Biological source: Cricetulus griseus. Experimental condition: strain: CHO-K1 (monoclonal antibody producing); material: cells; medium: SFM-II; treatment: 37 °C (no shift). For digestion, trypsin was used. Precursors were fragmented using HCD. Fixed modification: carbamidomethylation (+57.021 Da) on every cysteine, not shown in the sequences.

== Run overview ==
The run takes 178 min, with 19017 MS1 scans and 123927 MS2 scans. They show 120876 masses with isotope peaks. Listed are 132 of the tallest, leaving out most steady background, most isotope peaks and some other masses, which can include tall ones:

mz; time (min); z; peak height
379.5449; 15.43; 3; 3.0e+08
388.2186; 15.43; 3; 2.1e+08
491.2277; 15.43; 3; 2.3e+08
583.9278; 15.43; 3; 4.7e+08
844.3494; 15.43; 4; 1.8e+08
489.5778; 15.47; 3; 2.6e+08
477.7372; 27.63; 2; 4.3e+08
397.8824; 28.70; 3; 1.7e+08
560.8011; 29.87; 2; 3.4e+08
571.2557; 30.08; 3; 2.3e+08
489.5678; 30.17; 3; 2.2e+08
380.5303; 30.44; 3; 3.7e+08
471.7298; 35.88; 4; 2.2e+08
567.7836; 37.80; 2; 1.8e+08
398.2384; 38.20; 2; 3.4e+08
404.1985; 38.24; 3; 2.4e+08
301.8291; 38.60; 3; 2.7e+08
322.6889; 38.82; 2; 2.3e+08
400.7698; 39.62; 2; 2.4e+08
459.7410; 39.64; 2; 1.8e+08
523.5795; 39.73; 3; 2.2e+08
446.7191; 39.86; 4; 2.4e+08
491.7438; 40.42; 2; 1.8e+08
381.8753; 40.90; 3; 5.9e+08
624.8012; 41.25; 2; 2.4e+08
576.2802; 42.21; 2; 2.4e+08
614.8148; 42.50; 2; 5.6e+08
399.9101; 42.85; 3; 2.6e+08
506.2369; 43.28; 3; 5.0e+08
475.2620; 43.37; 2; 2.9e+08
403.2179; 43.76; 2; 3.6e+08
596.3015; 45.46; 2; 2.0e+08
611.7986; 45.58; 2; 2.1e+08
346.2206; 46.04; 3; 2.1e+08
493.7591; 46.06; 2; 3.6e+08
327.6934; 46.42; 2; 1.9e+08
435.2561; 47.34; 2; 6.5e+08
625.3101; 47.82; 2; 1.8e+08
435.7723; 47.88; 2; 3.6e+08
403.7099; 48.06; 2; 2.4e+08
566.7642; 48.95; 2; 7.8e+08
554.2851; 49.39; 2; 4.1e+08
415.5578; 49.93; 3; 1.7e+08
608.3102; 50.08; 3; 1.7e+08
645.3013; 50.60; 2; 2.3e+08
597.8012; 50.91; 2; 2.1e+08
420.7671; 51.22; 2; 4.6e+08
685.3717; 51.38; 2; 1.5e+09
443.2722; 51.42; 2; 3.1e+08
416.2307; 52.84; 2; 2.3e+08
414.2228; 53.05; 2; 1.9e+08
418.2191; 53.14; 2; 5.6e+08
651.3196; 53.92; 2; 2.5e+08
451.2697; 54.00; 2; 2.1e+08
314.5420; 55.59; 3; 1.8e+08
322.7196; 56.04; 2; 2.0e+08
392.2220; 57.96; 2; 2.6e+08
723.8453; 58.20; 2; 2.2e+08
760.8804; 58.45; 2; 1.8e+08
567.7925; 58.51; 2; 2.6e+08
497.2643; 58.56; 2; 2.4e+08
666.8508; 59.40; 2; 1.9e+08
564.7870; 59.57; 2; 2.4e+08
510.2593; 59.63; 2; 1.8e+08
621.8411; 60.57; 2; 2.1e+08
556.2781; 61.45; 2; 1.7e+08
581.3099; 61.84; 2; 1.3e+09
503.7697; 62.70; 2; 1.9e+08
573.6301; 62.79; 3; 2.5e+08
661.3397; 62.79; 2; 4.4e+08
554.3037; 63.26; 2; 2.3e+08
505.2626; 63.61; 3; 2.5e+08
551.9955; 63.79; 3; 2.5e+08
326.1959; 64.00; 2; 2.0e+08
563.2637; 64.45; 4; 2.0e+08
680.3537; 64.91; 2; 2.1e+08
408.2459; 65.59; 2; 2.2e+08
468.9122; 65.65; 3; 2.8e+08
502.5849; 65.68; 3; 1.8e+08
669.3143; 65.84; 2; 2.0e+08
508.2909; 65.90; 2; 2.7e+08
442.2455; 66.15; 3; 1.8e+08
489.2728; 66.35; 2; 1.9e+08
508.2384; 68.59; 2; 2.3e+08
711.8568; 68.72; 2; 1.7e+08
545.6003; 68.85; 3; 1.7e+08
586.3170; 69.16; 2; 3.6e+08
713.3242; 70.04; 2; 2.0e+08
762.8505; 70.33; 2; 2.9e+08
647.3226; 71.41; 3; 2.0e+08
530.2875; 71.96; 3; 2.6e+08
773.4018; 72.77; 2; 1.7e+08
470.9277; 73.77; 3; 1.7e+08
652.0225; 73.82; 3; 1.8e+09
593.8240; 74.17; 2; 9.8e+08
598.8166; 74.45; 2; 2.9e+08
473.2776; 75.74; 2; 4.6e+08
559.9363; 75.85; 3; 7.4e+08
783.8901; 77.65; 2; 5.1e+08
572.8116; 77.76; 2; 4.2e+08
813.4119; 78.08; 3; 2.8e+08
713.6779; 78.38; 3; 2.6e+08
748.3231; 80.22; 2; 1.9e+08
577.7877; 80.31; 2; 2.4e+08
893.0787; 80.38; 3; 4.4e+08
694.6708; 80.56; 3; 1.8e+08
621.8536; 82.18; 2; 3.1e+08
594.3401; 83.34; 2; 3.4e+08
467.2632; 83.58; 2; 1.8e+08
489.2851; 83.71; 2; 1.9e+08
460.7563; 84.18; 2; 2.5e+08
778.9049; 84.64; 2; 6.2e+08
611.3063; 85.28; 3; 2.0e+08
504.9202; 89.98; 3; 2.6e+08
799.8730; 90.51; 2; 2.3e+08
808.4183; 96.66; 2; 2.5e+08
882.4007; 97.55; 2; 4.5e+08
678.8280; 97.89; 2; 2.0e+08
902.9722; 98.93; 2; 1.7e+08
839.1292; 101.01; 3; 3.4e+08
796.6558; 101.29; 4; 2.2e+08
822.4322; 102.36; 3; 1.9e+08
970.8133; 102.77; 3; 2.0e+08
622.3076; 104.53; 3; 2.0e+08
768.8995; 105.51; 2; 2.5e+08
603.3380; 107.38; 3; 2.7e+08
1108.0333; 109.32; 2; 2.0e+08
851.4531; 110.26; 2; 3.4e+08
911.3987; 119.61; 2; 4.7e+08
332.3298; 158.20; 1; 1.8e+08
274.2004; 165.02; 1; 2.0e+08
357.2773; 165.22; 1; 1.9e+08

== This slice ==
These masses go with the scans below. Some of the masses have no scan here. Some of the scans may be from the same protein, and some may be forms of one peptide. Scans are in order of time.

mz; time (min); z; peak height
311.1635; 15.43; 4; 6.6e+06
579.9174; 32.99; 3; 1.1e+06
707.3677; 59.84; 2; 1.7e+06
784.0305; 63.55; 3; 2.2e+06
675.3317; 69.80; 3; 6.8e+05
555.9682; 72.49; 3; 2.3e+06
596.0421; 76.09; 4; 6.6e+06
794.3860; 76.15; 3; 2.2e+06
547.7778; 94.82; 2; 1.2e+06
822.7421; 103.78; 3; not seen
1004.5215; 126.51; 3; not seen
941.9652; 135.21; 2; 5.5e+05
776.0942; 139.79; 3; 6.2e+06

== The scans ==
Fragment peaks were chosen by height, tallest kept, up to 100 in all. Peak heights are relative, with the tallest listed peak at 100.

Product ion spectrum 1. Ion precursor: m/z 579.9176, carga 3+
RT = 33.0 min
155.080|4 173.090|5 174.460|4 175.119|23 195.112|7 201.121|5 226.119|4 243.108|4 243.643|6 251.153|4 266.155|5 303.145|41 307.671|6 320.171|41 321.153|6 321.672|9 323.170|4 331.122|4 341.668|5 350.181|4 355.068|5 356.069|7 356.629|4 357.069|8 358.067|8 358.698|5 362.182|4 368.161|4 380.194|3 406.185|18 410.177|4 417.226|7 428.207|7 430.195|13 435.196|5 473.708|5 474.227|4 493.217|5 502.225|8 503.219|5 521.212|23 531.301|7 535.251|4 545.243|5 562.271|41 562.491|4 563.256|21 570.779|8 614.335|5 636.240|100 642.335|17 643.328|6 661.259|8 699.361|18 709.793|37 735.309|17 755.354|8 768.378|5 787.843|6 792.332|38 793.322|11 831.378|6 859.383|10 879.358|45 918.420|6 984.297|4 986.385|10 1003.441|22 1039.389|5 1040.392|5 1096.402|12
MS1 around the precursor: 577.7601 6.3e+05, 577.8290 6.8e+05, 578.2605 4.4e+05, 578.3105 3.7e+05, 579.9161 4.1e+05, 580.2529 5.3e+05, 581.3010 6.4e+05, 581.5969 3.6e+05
Explained peaks: 175.12: y1, 195.11: int. PP, 226.12: int. PQ, 303.15: b2-NH3, 320.17: b2, 321.67: b5²⁺, 323.17: int. PPQ, 341.67: b6-NH3²⁺, 350.18: b6²⁺, 368.16: y6²⁺, 380.19: int. PPQG, 406.19: y3, 417.23: b3, 430.20: b7²⁺, 473.71: b8²⁺, 493.22: b9-H2O²⁺, 502.23: b9²⁺, 521.21: y4, 636.24: y5, 642.34: b5, 661.26: y12²⁺, 699.36: b6, 709.79: y13²⁺, 735.31: y6, 787.84: y14²⁺, 792.33: y7, 859.38: b7, 879.36: y8, 1003.44: b9, 1039.39: y9, 1040.39: y9 M+1, 1096.40: y10
Interpretation: YRPPQGCSGVDDCAR - 99%
Protein: Pre-B-cell leukemia transcription factor-interacting protein 1 isoform X1 (Pbxip1, A0A9J7J9V7)

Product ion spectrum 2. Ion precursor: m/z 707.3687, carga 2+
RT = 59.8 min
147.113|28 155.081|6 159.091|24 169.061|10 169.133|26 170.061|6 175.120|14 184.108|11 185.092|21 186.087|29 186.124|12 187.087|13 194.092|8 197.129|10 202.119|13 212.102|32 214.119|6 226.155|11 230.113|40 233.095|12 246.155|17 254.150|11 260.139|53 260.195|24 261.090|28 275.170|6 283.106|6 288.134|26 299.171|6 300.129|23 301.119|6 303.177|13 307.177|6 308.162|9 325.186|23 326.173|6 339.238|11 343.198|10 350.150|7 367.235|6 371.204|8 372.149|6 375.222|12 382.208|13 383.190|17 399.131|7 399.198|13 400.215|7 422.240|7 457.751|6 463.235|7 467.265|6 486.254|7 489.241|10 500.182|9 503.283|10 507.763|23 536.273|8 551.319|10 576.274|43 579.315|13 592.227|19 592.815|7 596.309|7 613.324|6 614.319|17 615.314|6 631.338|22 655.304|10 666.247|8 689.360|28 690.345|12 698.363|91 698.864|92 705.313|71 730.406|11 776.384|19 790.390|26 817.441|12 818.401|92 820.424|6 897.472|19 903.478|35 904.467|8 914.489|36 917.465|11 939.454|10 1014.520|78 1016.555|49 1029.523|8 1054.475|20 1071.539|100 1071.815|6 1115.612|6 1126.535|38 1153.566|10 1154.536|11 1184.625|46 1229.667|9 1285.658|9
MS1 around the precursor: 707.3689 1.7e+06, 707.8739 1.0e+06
Explained peaks: 155.08: int. GP, 169.13: int. PV-CO, 175.12: y1, 197.13: int. PV, 202.12: a2, 212.10: b2-H2O, 230.11: b2, 246.16: y2, 254.15: int. GPV, 325.19: b3-H2O, 326.17: b3-NH3, 343.20: b3, 367.24: int. LGPV, 382.21: b4-H2O, 383.19: b4-NH3, 400.22: b4, 489.24: y5, 507.76: y10²⁺, 536.27: y11²⁺, 576.27: y6, 579.32: b6-NH3, 592.82: y12²⁺, 698.36: prec-H2O²⁺, 698.86: prec-H2O²⁺ M+1, 705.31: y7, 818.40: y8, 917.47: y9, 1014.52: y10, 1071.54: y11, 1184.63: y12
Interpretation: QTLGPVLESGGEAR - 99%
Protein: Oxysterol-binding protein (Osbpl3, A0A8C2MEM6)
Another precursor seems to contribute: GQNVLLTENAEVK, charge 2, m/z 707.88; its peaks: 147.11: y1, 186.09: b2, 300.13: b3, 375.22: y3, 399.20: b4, 790.39: y7, 903.48: y8, 1016.56: y9, 1229.67: y11

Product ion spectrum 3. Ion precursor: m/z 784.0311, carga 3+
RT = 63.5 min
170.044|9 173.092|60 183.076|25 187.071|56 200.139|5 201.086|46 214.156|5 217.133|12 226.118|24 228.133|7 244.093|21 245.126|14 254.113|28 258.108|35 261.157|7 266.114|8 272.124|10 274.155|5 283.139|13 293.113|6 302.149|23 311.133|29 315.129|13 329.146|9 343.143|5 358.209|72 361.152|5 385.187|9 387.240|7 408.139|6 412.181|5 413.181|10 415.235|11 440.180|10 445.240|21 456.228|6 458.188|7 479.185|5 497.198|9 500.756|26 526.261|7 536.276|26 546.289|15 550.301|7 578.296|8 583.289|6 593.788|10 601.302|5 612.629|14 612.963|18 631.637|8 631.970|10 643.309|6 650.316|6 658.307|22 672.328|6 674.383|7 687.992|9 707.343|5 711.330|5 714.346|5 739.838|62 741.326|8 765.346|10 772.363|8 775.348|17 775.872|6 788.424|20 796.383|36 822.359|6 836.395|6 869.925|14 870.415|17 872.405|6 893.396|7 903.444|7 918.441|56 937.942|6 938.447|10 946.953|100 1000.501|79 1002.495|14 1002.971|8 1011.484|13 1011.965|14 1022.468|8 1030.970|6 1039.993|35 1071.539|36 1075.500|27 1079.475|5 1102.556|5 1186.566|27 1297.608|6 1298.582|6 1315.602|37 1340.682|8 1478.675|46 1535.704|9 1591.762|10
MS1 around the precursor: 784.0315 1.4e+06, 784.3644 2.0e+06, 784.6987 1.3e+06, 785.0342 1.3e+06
Explained peaks: 173.09: a2, 183.08: b2-H2O, 187.07: int. GE, 201.09: b2, 217.13: int. PF-CO, 244.09: int. GEG, 245.13: int. PF, 254.11: b3-H2O, 258.11: int. AGE, 261.16: y3, 272.12: b3, 293.11: int. YE, 302.15: int. GPF, 311.13: b4-H2O, 315.13: int. AGEG, 329.15: b4, 358.21: y4, 408.14: int. YED, 415.24: int. GPFL, 440.18: b5-H2O, 445.24: y5, 458.19: b5, 497.20: b6-H2O, 500.76: y10²⁺, 536.28: y11²⁺, 546.29: y6, 593.79: y12²⁺, 650.32: int. PFLYE, 658.31: y13²⁺, 674.38: y7, 739.84: y14²⁺, 741.33: b8-H2O, 765.35: int. PFLYED, 788.42: y8, 796.38: y15²⁺, 869.93: y16²⁺, 872.41: b9, 903.44: y9, 918.44: y17²⁺, 937.94: y18-H2O²⁺, 938.45: y18-NH3²⁺, 946.95: y18²⁺, 1000.50: y10, 1002.97: y19-NH3²⁺, 1011.48: y19²⁺, 1030.97: y20-H2O²⁺, 1039.99: y20²⁺, 1071.54: y11, 1075.50: y21²⁺, 1186.57: y12, 1297.61: y13-H2O, 1298.58: y13-NH3, 1315.60: y13, 1478.68: y14, 1591.76: y15
Interpretation: EAAGEGPFLYEDAPDNKTSPGGK - 99%
Protein: DNA repair nuclease/redox regulator APEX1 (APE, Q9Z2J2)

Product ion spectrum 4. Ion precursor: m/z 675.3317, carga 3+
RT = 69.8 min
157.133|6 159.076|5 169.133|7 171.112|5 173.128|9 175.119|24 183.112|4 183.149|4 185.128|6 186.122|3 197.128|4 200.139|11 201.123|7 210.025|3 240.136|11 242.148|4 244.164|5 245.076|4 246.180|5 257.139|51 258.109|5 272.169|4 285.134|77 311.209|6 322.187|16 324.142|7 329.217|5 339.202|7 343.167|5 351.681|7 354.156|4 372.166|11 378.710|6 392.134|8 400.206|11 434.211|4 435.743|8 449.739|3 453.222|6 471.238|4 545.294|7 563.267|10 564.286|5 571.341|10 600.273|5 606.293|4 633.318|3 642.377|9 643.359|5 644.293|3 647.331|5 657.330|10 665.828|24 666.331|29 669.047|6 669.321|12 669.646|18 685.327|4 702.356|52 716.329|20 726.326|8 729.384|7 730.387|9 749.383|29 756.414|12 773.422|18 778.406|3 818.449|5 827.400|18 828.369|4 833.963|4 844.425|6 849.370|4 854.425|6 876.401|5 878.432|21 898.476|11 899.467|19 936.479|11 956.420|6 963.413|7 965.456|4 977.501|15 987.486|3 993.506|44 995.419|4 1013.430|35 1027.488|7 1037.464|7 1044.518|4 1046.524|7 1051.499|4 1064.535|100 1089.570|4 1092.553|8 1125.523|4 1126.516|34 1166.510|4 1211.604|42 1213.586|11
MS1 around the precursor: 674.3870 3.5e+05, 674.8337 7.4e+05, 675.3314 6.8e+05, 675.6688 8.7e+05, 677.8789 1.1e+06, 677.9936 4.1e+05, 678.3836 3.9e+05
Explained peaks: 175.12: y1, 343.17: b7-NH3²⁺, 351.68: b7²⁺, 400.21: b8²⁺, 434.21: y3, 449.74: b9²⁺, 563.27: y4, 669.32: prec-H2O³⁺, 669.65: prec-NH3³⁺, 685.33: b7-NH3, 702.36: b7, 726.33: y5, 898.48: b9, 956.42: y7, 995.42: y8-H2O, 1013.43: y8, 1126.52: y9
Interpretation: AGSKPFNPVLGETYECVR - 99%
Protein: Oxysterol-binding protein (Osbpl3, A0A8C2MEM6)
Another precursor seems to contribute: HFSVEGQLEFR, charge 2, m/z 674.83; its peaks: 285.13: b2, 322.19: y2, 372.17: b3, 600.27: b5, 878.43: y7, 977.50: y8, 1027.49: b9, 1064.54: y9, 1211.60: y10

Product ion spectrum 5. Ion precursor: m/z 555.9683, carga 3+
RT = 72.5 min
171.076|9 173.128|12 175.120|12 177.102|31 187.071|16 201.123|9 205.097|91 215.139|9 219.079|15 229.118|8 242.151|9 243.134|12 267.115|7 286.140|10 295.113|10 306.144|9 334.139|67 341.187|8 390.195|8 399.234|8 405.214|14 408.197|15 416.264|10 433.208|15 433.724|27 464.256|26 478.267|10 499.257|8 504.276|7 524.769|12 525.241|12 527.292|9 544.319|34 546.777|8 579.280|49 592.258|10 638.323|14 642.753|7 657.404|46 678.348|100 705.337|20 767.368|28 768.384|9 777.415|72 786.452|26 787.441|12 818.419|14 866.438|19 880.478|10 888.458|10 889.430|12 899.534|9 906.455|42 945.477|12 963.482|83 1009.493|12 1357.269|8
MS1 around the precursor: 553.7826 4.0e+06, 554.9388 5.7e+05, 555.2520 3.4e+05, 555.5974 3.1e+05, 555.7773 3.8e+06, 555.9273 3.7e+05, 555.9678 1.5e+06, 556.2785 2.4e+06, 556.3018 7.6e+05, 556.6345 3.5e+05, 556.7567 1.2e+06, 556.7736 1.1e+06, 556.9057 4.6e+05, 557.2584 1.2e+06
Explained peaks: 171.08: b2-H2O, 175.12: y1, 399.23: y3-NH3, 416.26: y3, 525.24: b5, 527.29: y4-NH3, 544.32: y4, 638.32: b6, 657.40: y5, 767.37: b7, 786.45: y6, 899.53: y7, 1009.49: b9
Interpretation: TSHQALELELQQLR - 99%
Protein: Pre-B-cell leukemia transcription factor-interacting protein 1 isoform X1 (Pbxip1, A0A9J7J9V7)

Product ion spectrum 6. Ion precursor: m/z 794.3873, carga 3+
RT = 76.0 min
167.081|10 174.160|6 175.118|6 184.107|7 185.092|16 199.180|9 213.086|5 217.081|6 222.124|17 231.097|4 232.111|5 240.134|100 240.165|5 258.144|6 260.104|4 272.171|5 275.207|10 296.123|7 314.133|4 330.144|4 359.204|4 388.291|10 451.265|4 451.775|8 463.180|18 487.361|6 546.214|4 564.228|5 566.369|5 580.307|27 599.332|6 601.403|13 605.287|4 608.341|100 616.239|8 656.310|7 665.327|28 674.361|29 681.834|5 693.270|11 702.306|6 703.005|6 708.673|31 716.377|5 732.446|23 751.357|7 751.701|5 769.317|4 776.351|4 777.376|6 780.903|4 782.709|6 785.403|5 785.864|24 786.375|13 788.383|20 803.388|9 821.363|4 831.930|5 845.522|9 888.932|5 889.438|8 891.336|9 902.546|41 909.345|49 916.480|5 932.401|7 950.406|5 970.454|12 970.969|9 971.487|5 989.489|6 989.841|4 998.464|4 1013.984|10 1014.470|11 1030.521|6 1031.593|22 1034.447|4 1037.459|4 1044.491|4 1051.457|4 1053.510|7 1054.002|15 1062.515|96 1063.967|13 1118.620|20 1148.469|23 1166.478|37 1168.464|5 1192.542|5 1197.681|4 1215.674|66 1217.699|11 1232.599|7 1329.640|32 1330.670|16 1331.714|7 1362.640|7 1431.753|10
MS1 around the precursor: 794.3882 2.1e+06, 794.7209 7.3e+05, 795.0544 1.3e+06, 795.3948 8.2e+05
Explained peaks: 167.08: int. PS-H2O, 185.09: int. PS, 213.09: int. DP, 217.08: int. DT, 231.10: int. TE, 240.13: b2-H2O, 258.14: b2, 275.21: y2, 296.12: int. TDP-H2O, 314.13: int. TDP, 388.29: y3, 451.78: y8²⁺, 463.18: int. PSYD, 487.36: y4, 564.23: int. PSYDT, 599.33: y11-H2O²⁺, 601.40: y5, 605.29: b5, 608.34: y11²⁺, 693.27: int. PSYDTE, 702.31: b6-H2O, 708.67: y19³⁺, 716.38: y13²⁺, 732.45: y6, 780.90: y14²⁺, 788.38: prec-H2O³⁺, 821.36: b7, 845.52: y7, 888.93: y16²⁺, 889.44: y16²⁺ M+1, 902.55: y8, 932.40: b8-H2O, 950.41: b8, 970.45: y17²⁺, 1013.98: y18²⁺, 1031.59: y9, 1051.46: b9, 1053.51: y19-H2O²⁺, 1054.00: y19-NH3²⁺, 1062.52: y19²⁺, 1118.62: y10, 1148.47: b10-H2O, 1166.48: b10, 1215.67: y11, 1431.75: y13
Interpretation: EKPSYDTETDPSEGLMNVLKK - 99%
Protein: Calcyclin-binding protein (Cacybp, A0A8C2MRA1)

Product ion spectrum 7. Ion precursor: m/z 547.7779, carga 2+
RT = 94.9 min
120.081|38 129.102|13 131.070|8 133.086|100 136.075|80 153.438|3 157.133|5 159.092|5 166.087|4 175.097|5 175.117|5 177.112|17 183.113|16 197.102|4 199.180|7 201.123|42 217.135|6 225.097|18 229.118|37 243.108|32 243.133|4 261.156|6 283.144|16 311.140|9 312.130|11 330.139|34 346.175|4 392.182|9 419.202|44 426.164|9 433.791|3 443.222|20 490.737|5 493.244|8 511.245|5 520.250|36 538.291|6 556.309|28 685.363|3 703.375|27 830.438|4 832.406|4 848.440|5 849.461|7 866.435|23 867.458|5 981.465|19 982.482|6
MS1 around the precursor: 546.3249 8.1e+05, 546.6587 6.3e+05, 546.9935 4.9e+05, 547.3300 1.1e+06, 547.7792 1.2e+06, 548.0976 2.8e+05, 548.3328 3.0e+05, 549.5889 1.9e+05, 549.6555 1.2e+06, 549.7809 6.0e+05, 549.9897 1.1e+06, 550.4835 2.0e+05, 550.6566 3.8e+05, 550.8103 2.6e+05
Explained peaks: 120.08: Imm-F, 136.08: Imm-Y, 201.12: a2, 225.10: y2-H2O, 229.12: b2, 243.11: y2, 283.14: int. YF-CO, 311.14: int. YF, 312.13: y3-H2O, 330.14: y3, 392.18: b3, 426.16: int. DYF, 443.22: y4, 538.29: y5-H2O, 556.31: y5, 685.36: y6-H2O, 703.38: y6, 866.44: y7, 981.47: y8
Interpretation: LDYFLLSHS - 99%
Protein: DNA repair nuclease/redox regulator APEX1 (APE, Q9Z2J2)

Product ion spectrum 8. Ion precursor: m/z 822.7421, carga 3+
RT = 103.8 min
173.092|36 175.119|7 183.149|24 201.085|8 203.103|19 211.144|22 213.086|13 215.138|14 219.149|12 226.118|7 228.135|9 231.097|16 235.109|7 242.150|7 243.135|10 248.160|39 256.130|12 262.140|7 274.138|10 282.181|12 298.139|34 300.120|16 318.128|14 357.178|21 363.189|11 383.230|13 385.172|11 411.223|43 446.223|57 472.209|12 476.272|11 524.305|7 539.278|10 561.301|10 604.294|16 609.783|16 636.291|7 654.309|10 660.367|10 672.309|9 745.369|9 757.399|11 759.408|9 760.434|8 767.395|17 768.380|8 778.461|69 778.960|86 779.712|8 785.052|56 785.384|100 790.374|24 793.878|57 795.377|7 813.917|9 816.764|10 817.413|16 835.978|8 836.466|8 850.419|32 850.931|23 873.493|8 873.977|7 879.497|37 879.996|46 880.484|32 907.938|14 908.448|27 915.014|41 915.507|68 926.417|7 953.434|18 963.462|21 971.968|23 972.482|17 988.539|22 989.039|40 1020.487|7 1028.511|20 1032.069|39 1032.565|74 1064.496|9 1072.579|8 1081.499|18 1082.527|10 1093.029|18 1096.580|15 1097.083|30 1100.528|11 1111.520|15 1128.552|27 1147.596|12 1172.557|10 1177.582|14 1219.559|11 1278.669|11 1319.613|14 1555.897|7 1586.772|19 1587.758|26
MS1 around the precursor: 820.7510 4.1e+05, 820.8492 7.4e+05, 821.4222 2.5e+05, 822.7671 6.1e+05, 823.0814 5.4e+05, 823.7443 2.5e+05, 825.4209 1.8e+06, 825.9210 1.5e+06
Explained peaks: 183.15: a2, 211.14: b2, 256.13: int. SAP, 262.14: y2, 282.18: b3, 298.14: int. PAE, 300.12: int. PSD, 357.18: int. LQD, 383.23: a4, 411.22: b4, 446.22: y4, 524.31: b5, 604.29: y6, 609.78: y10²⁺, 654.31: int. PAELQD, 745.37: y13²⁺, 757.40: b14²⁺, 767.40: b7, 785.05: y21³⁺, 785.38: y14-NH3²⁺, 790.37: y7, 793.88: y14²⁺, 850.42: y15²⁺, 880.48: b8, 907.94: y16²⁺, 908.45: y16²⁺ M+1, 953.43: y8, 963.46: y17-NH3²⁺, 971.97: y17²⁺, 1028.51: y18²⁺, 1081.50: y9, 1093.03: y19²⁺, 1128.55: y20²⁺, 1319.61: y11, 1586.77: y14
Interpretation: LPAELQDLPGLTHQYWSAPSDK - 99%
Protein: DNA repair nuclease/redox regulator APEX1 (APE, Q9Z2J2)

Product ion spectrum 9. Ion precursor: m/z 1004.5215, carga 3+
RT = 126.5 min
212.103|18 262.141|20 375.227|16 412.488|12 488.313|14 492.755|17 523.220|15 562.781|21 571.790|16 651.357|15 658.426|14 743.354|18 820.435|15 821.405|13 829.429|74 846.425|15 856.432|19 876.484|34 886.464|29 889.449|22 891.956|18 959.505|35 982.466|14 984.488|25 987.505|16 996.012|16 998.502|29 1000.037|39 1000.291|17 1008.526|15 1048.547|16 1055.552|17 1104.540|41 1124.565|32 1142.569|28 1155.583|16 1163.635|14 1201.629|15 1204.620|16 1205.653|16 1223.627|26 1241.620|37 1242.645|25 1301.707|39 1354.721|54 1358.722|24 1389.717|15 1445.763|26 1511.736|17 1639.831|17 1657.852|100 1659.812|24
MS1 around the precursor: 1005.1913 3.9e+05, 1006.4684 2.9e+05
Explained peaks: 262.14: y2, 375.23: y3, 488.31: y4, 492.76: b8²⁺, 562.78: b10-H2O²⁺, 571.79: b10²⁺, 651.36: y12²⁺, 658.43: y6, 743.35: b6, 820.44: y16-H2O²⁺, 829.43: y16²⁺, 856.43: b7, 876.48: y8, 984.49: b8, 987.51: y9-NH3, 996.01: b19-NH3²⁺, 998.50: prec-H2O³⁺, 1055.55: b9, 1124.57: b10-H2O, 1142.57: b10, 1223.63: b11-H2O, 1241.62: b11, 1301.71: y12, 1354.72: b12, 1358.72: y13, 1445.76: y14, 1639.83: y16-H2O, 1657.85: y16
Interpretation: KDELEQLQASVLPDSGPSLQSMGLLLDK - 99%
Protein: Pre-B-cell leukemia transcription factor-interacting protein 1 isoform X1 (Pbxip1, A0A9J7J9V7)

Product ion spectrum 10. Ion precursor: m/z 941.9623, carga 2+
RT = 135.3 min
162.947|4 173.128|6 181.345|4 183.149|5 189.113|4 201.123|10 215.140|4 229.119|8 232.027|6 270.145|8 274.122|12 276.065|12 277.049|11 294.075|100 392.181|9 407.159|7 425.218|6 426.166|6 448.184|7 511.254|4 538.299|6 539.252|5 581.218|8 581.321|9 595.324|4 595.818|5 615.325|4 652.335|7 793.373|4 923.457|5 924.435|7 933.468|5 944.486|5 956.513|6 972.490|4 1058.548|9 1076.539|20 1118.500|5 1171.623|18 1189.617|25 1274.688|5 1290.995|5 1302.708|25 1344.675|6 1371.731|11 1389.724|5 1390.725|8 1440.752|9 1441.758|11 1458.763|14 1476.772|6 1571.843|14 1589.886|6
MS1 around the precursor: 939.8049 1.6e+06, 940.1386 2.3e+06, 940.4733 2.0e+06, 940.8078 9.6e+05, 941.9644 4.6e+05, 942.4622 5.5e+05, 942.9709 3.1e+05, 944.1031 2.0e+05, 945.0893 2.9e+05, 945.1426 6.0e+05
Compared with scan 7, this peptide measures about 788.37 Da heavier. Shared peaks include that scan's b2 and b3. Moved by the same mass: that scan's y3 to 1118.50 (y10 here), y5 to 1344.68 (y12 here).
Explained peaks: 201.12: a2, 229.12: b2, 274.12: int. LC, 276.07: y2-H2O, 294.08: y2, 392.18: b3, 407.16: y3, 426.17: int. DYF, 448.18: int. SSLC, 511.25: a4, 539.25: b4, 581.22: y5, 595.32: b10²⁺, 652.34: b5, 933.47: prec-NH3²⁺, 1058.55: b9-H2O, 1076.54: b9, 1118.50: y10, 1171.62: b10-H2O, 1189.62: b10, 1302.71: b11, 1344.68: y12, 1371.73: b12-H2O, 1389.72: b12, 1390.73: b12 M+1, 1458.76: b13-H2O, 1476.77: b13, 1571.84: b14-H2O, 1589.89: b14
Interpretation: LDYFLLSHSLLSSLCD - 99%
Protein: DNA repair nuclease/redox regulator APEX1 (APE, Q9Z2J2)

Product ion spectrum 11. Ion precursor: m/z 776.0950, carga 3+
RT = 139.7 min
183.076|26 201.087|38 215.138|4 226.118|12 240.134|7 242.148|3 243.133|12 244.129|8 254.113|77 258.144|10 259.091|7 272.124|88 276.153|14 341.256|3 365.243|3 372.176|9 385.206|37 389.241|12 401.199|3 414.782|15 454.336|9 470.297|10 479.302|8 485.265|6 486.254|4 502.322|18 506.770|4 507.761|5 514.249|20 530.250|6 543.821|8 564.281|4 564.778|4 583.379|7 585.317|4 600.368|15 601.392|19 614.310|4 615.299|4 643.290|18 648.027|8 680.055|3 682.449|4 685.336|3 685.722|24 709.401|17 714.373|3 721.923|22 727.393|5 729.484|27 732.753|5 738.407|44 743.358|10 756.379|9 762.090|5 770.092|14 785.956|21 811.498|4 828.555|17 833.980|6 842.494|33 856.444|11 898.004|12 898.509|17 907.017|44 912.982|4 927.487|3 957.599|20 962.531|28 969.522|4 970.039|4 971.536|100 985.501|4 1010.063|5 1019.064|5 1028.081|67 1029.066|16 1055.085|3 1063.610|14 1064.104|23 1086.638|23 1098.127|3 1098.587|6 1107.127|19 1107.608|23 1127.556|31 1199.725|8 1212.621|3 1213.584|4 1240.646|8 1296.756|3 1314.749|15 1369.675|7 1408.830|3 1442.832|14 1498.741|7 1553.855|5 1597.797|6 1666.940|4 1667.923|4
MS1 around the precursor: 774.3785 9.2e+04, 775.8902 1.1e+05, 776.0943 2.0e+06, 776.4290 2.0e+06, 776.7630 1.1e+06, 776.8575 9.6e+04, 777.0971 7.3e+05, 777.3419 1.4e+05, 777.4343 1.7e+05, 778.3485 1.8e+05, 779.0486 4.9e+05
Explained peaks: 183.08: b2-H2O, 201.09: b2, 215.14: int. LE-CO, 242.15: int. LQ, 243.13: int. LE, 244.13: a3, 254.11: b3-H2O, 258.14: y2-H2O, 259.09: int. EE, 272.12: b3, 276.15: y2, 341.26: int. KVL, 365.24: y6²⁺, 372.18: int. LEE, 385.21: b4, 389.24: y3, 401.20: int. SALE, 414.78: y7²⁺, 454.34: int. KVLL, 470.30: y8-H2O²⁺, 479.30: y8²⁺, 486.25: a5, 502.32: y4, 506.77: b9²⁺, 514.25: b5, 543.82: y9²⁺, 564.28: b10²⁺, 564.78: b10²⁺ M+1, 583.38: y5-H2O, 600.37: y10²⁺, 601.39: y5, 615.30: a6, 643.29: b6, 685.34: b12²⁺, 685.72: y17³⁺, 709.40: y18³⁺, 721.92: y12²⁺, 729.48: y6, 738.41: y19³⁺, 756.38: b7, 770.09: prec-H2O³⁺, 785.96: y13²⁺, 828.56: y7, 833.98: y14-NH3²⁺, 842.49: y14²⁺, 898.00: y15-H2O²⁺, 898.51: y15-NH3²⁺, 907.02: y15²⁺, 912.98: b16²⁺, 957.60: y8, 962.53: y16-H2O²⁺, 969.52: b17²⁺, 971.54: y16²⁺, 1019.06: y17-H2O²⁺, 1028.08: y17²⁺, 1055.09: y18-NH3²⁺, 1063.61: y18²⁺, 1064.10: y18²⁺ M+1, 1086.64: y9, 1098.13: y19-H2O²⁺, 1098.59: y19-NH3²⁺, 1107.13: y19²⁺, 1127.56: b10, 1199.73: y10, 1240.65: b11, 1296.76: y11-H2O, 1314.75: y11, 1369.68: b12, 1442.83: y12, 1498.74: b13, 1553.86: y13-NH3, 1597.80: b14, 1666.94: y14-NH3
Interpretation: (+42.01)-ASALEELQKDLEEVKVLLEK - 99%
Protein: Calcyclin-binding protein (Cacybp, A0A8C2MRA1)

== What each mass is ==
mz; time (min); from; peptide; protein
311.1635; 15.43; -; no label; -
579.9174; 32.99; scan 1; YRPPQGCSGVDDCAR; Pbxip1
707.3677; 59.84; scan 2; QTLGPVLESGGEAR; Osbpl3
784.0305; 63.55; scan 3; EAAGEGPFLYEDAPDNKTSPGGK; APE
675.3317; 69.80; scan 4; AGSKPFNPVLGETYECVR; Osbpl3
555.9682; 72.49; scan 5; TSHQALELELQQLR; Pbxip1
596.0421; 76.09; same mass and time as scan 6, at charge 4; EKPSYDTETDPSEGLMNVLKK; Cacybp
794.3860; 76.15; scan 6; EKPSYDTETDPSEGLMNVLKK; Cacybp
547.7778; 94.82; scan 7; LDYFLLSHS; APE
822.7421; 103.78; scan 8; LPAELQDLPGLTHQYWSAPSDK; APE
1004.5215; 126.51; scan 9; KDELEQLQASVLPDSGPSLQSMGLLLDK; Pbxip1
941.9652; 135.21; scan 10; LDYFLLSHSLLSSLCD; APE
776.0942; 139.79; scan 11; (+42.01)-ASALEELQKDLEEVKVLLEK; Cacybp

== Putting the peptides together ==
- Scans 1, 5 and 9: 3 peptides of Pre-B-cell leukemia transcription factor-interacting protein 1 isoform X1 (Pbxip1, A0A9J7J9V7). These scans cover residues 248-275, 323-336 and 656-670 of its 805 residues.
- Scans 2 and 4: 2 peptides of Oxysterol-binding protein (Osbpl3, A0A8C2MEM6). These scans cover residues 495-508 and 599-616 of its 886 residues.
- Scans 3, 7, 8 and 10: 4 peptides of DNA repair nuclease/redox regulator APEX1 (APE, Q9Z2J2). These scans cover residues 35-57, 103-124 and 281-296 of its 317 residues.
- Scans 6 and 11: 2 peptides of Calcyclin-binding protein (Cacybp, A0A8C2MRA1). These scans cover residues 2-21 and 178-198 of its 229 residues.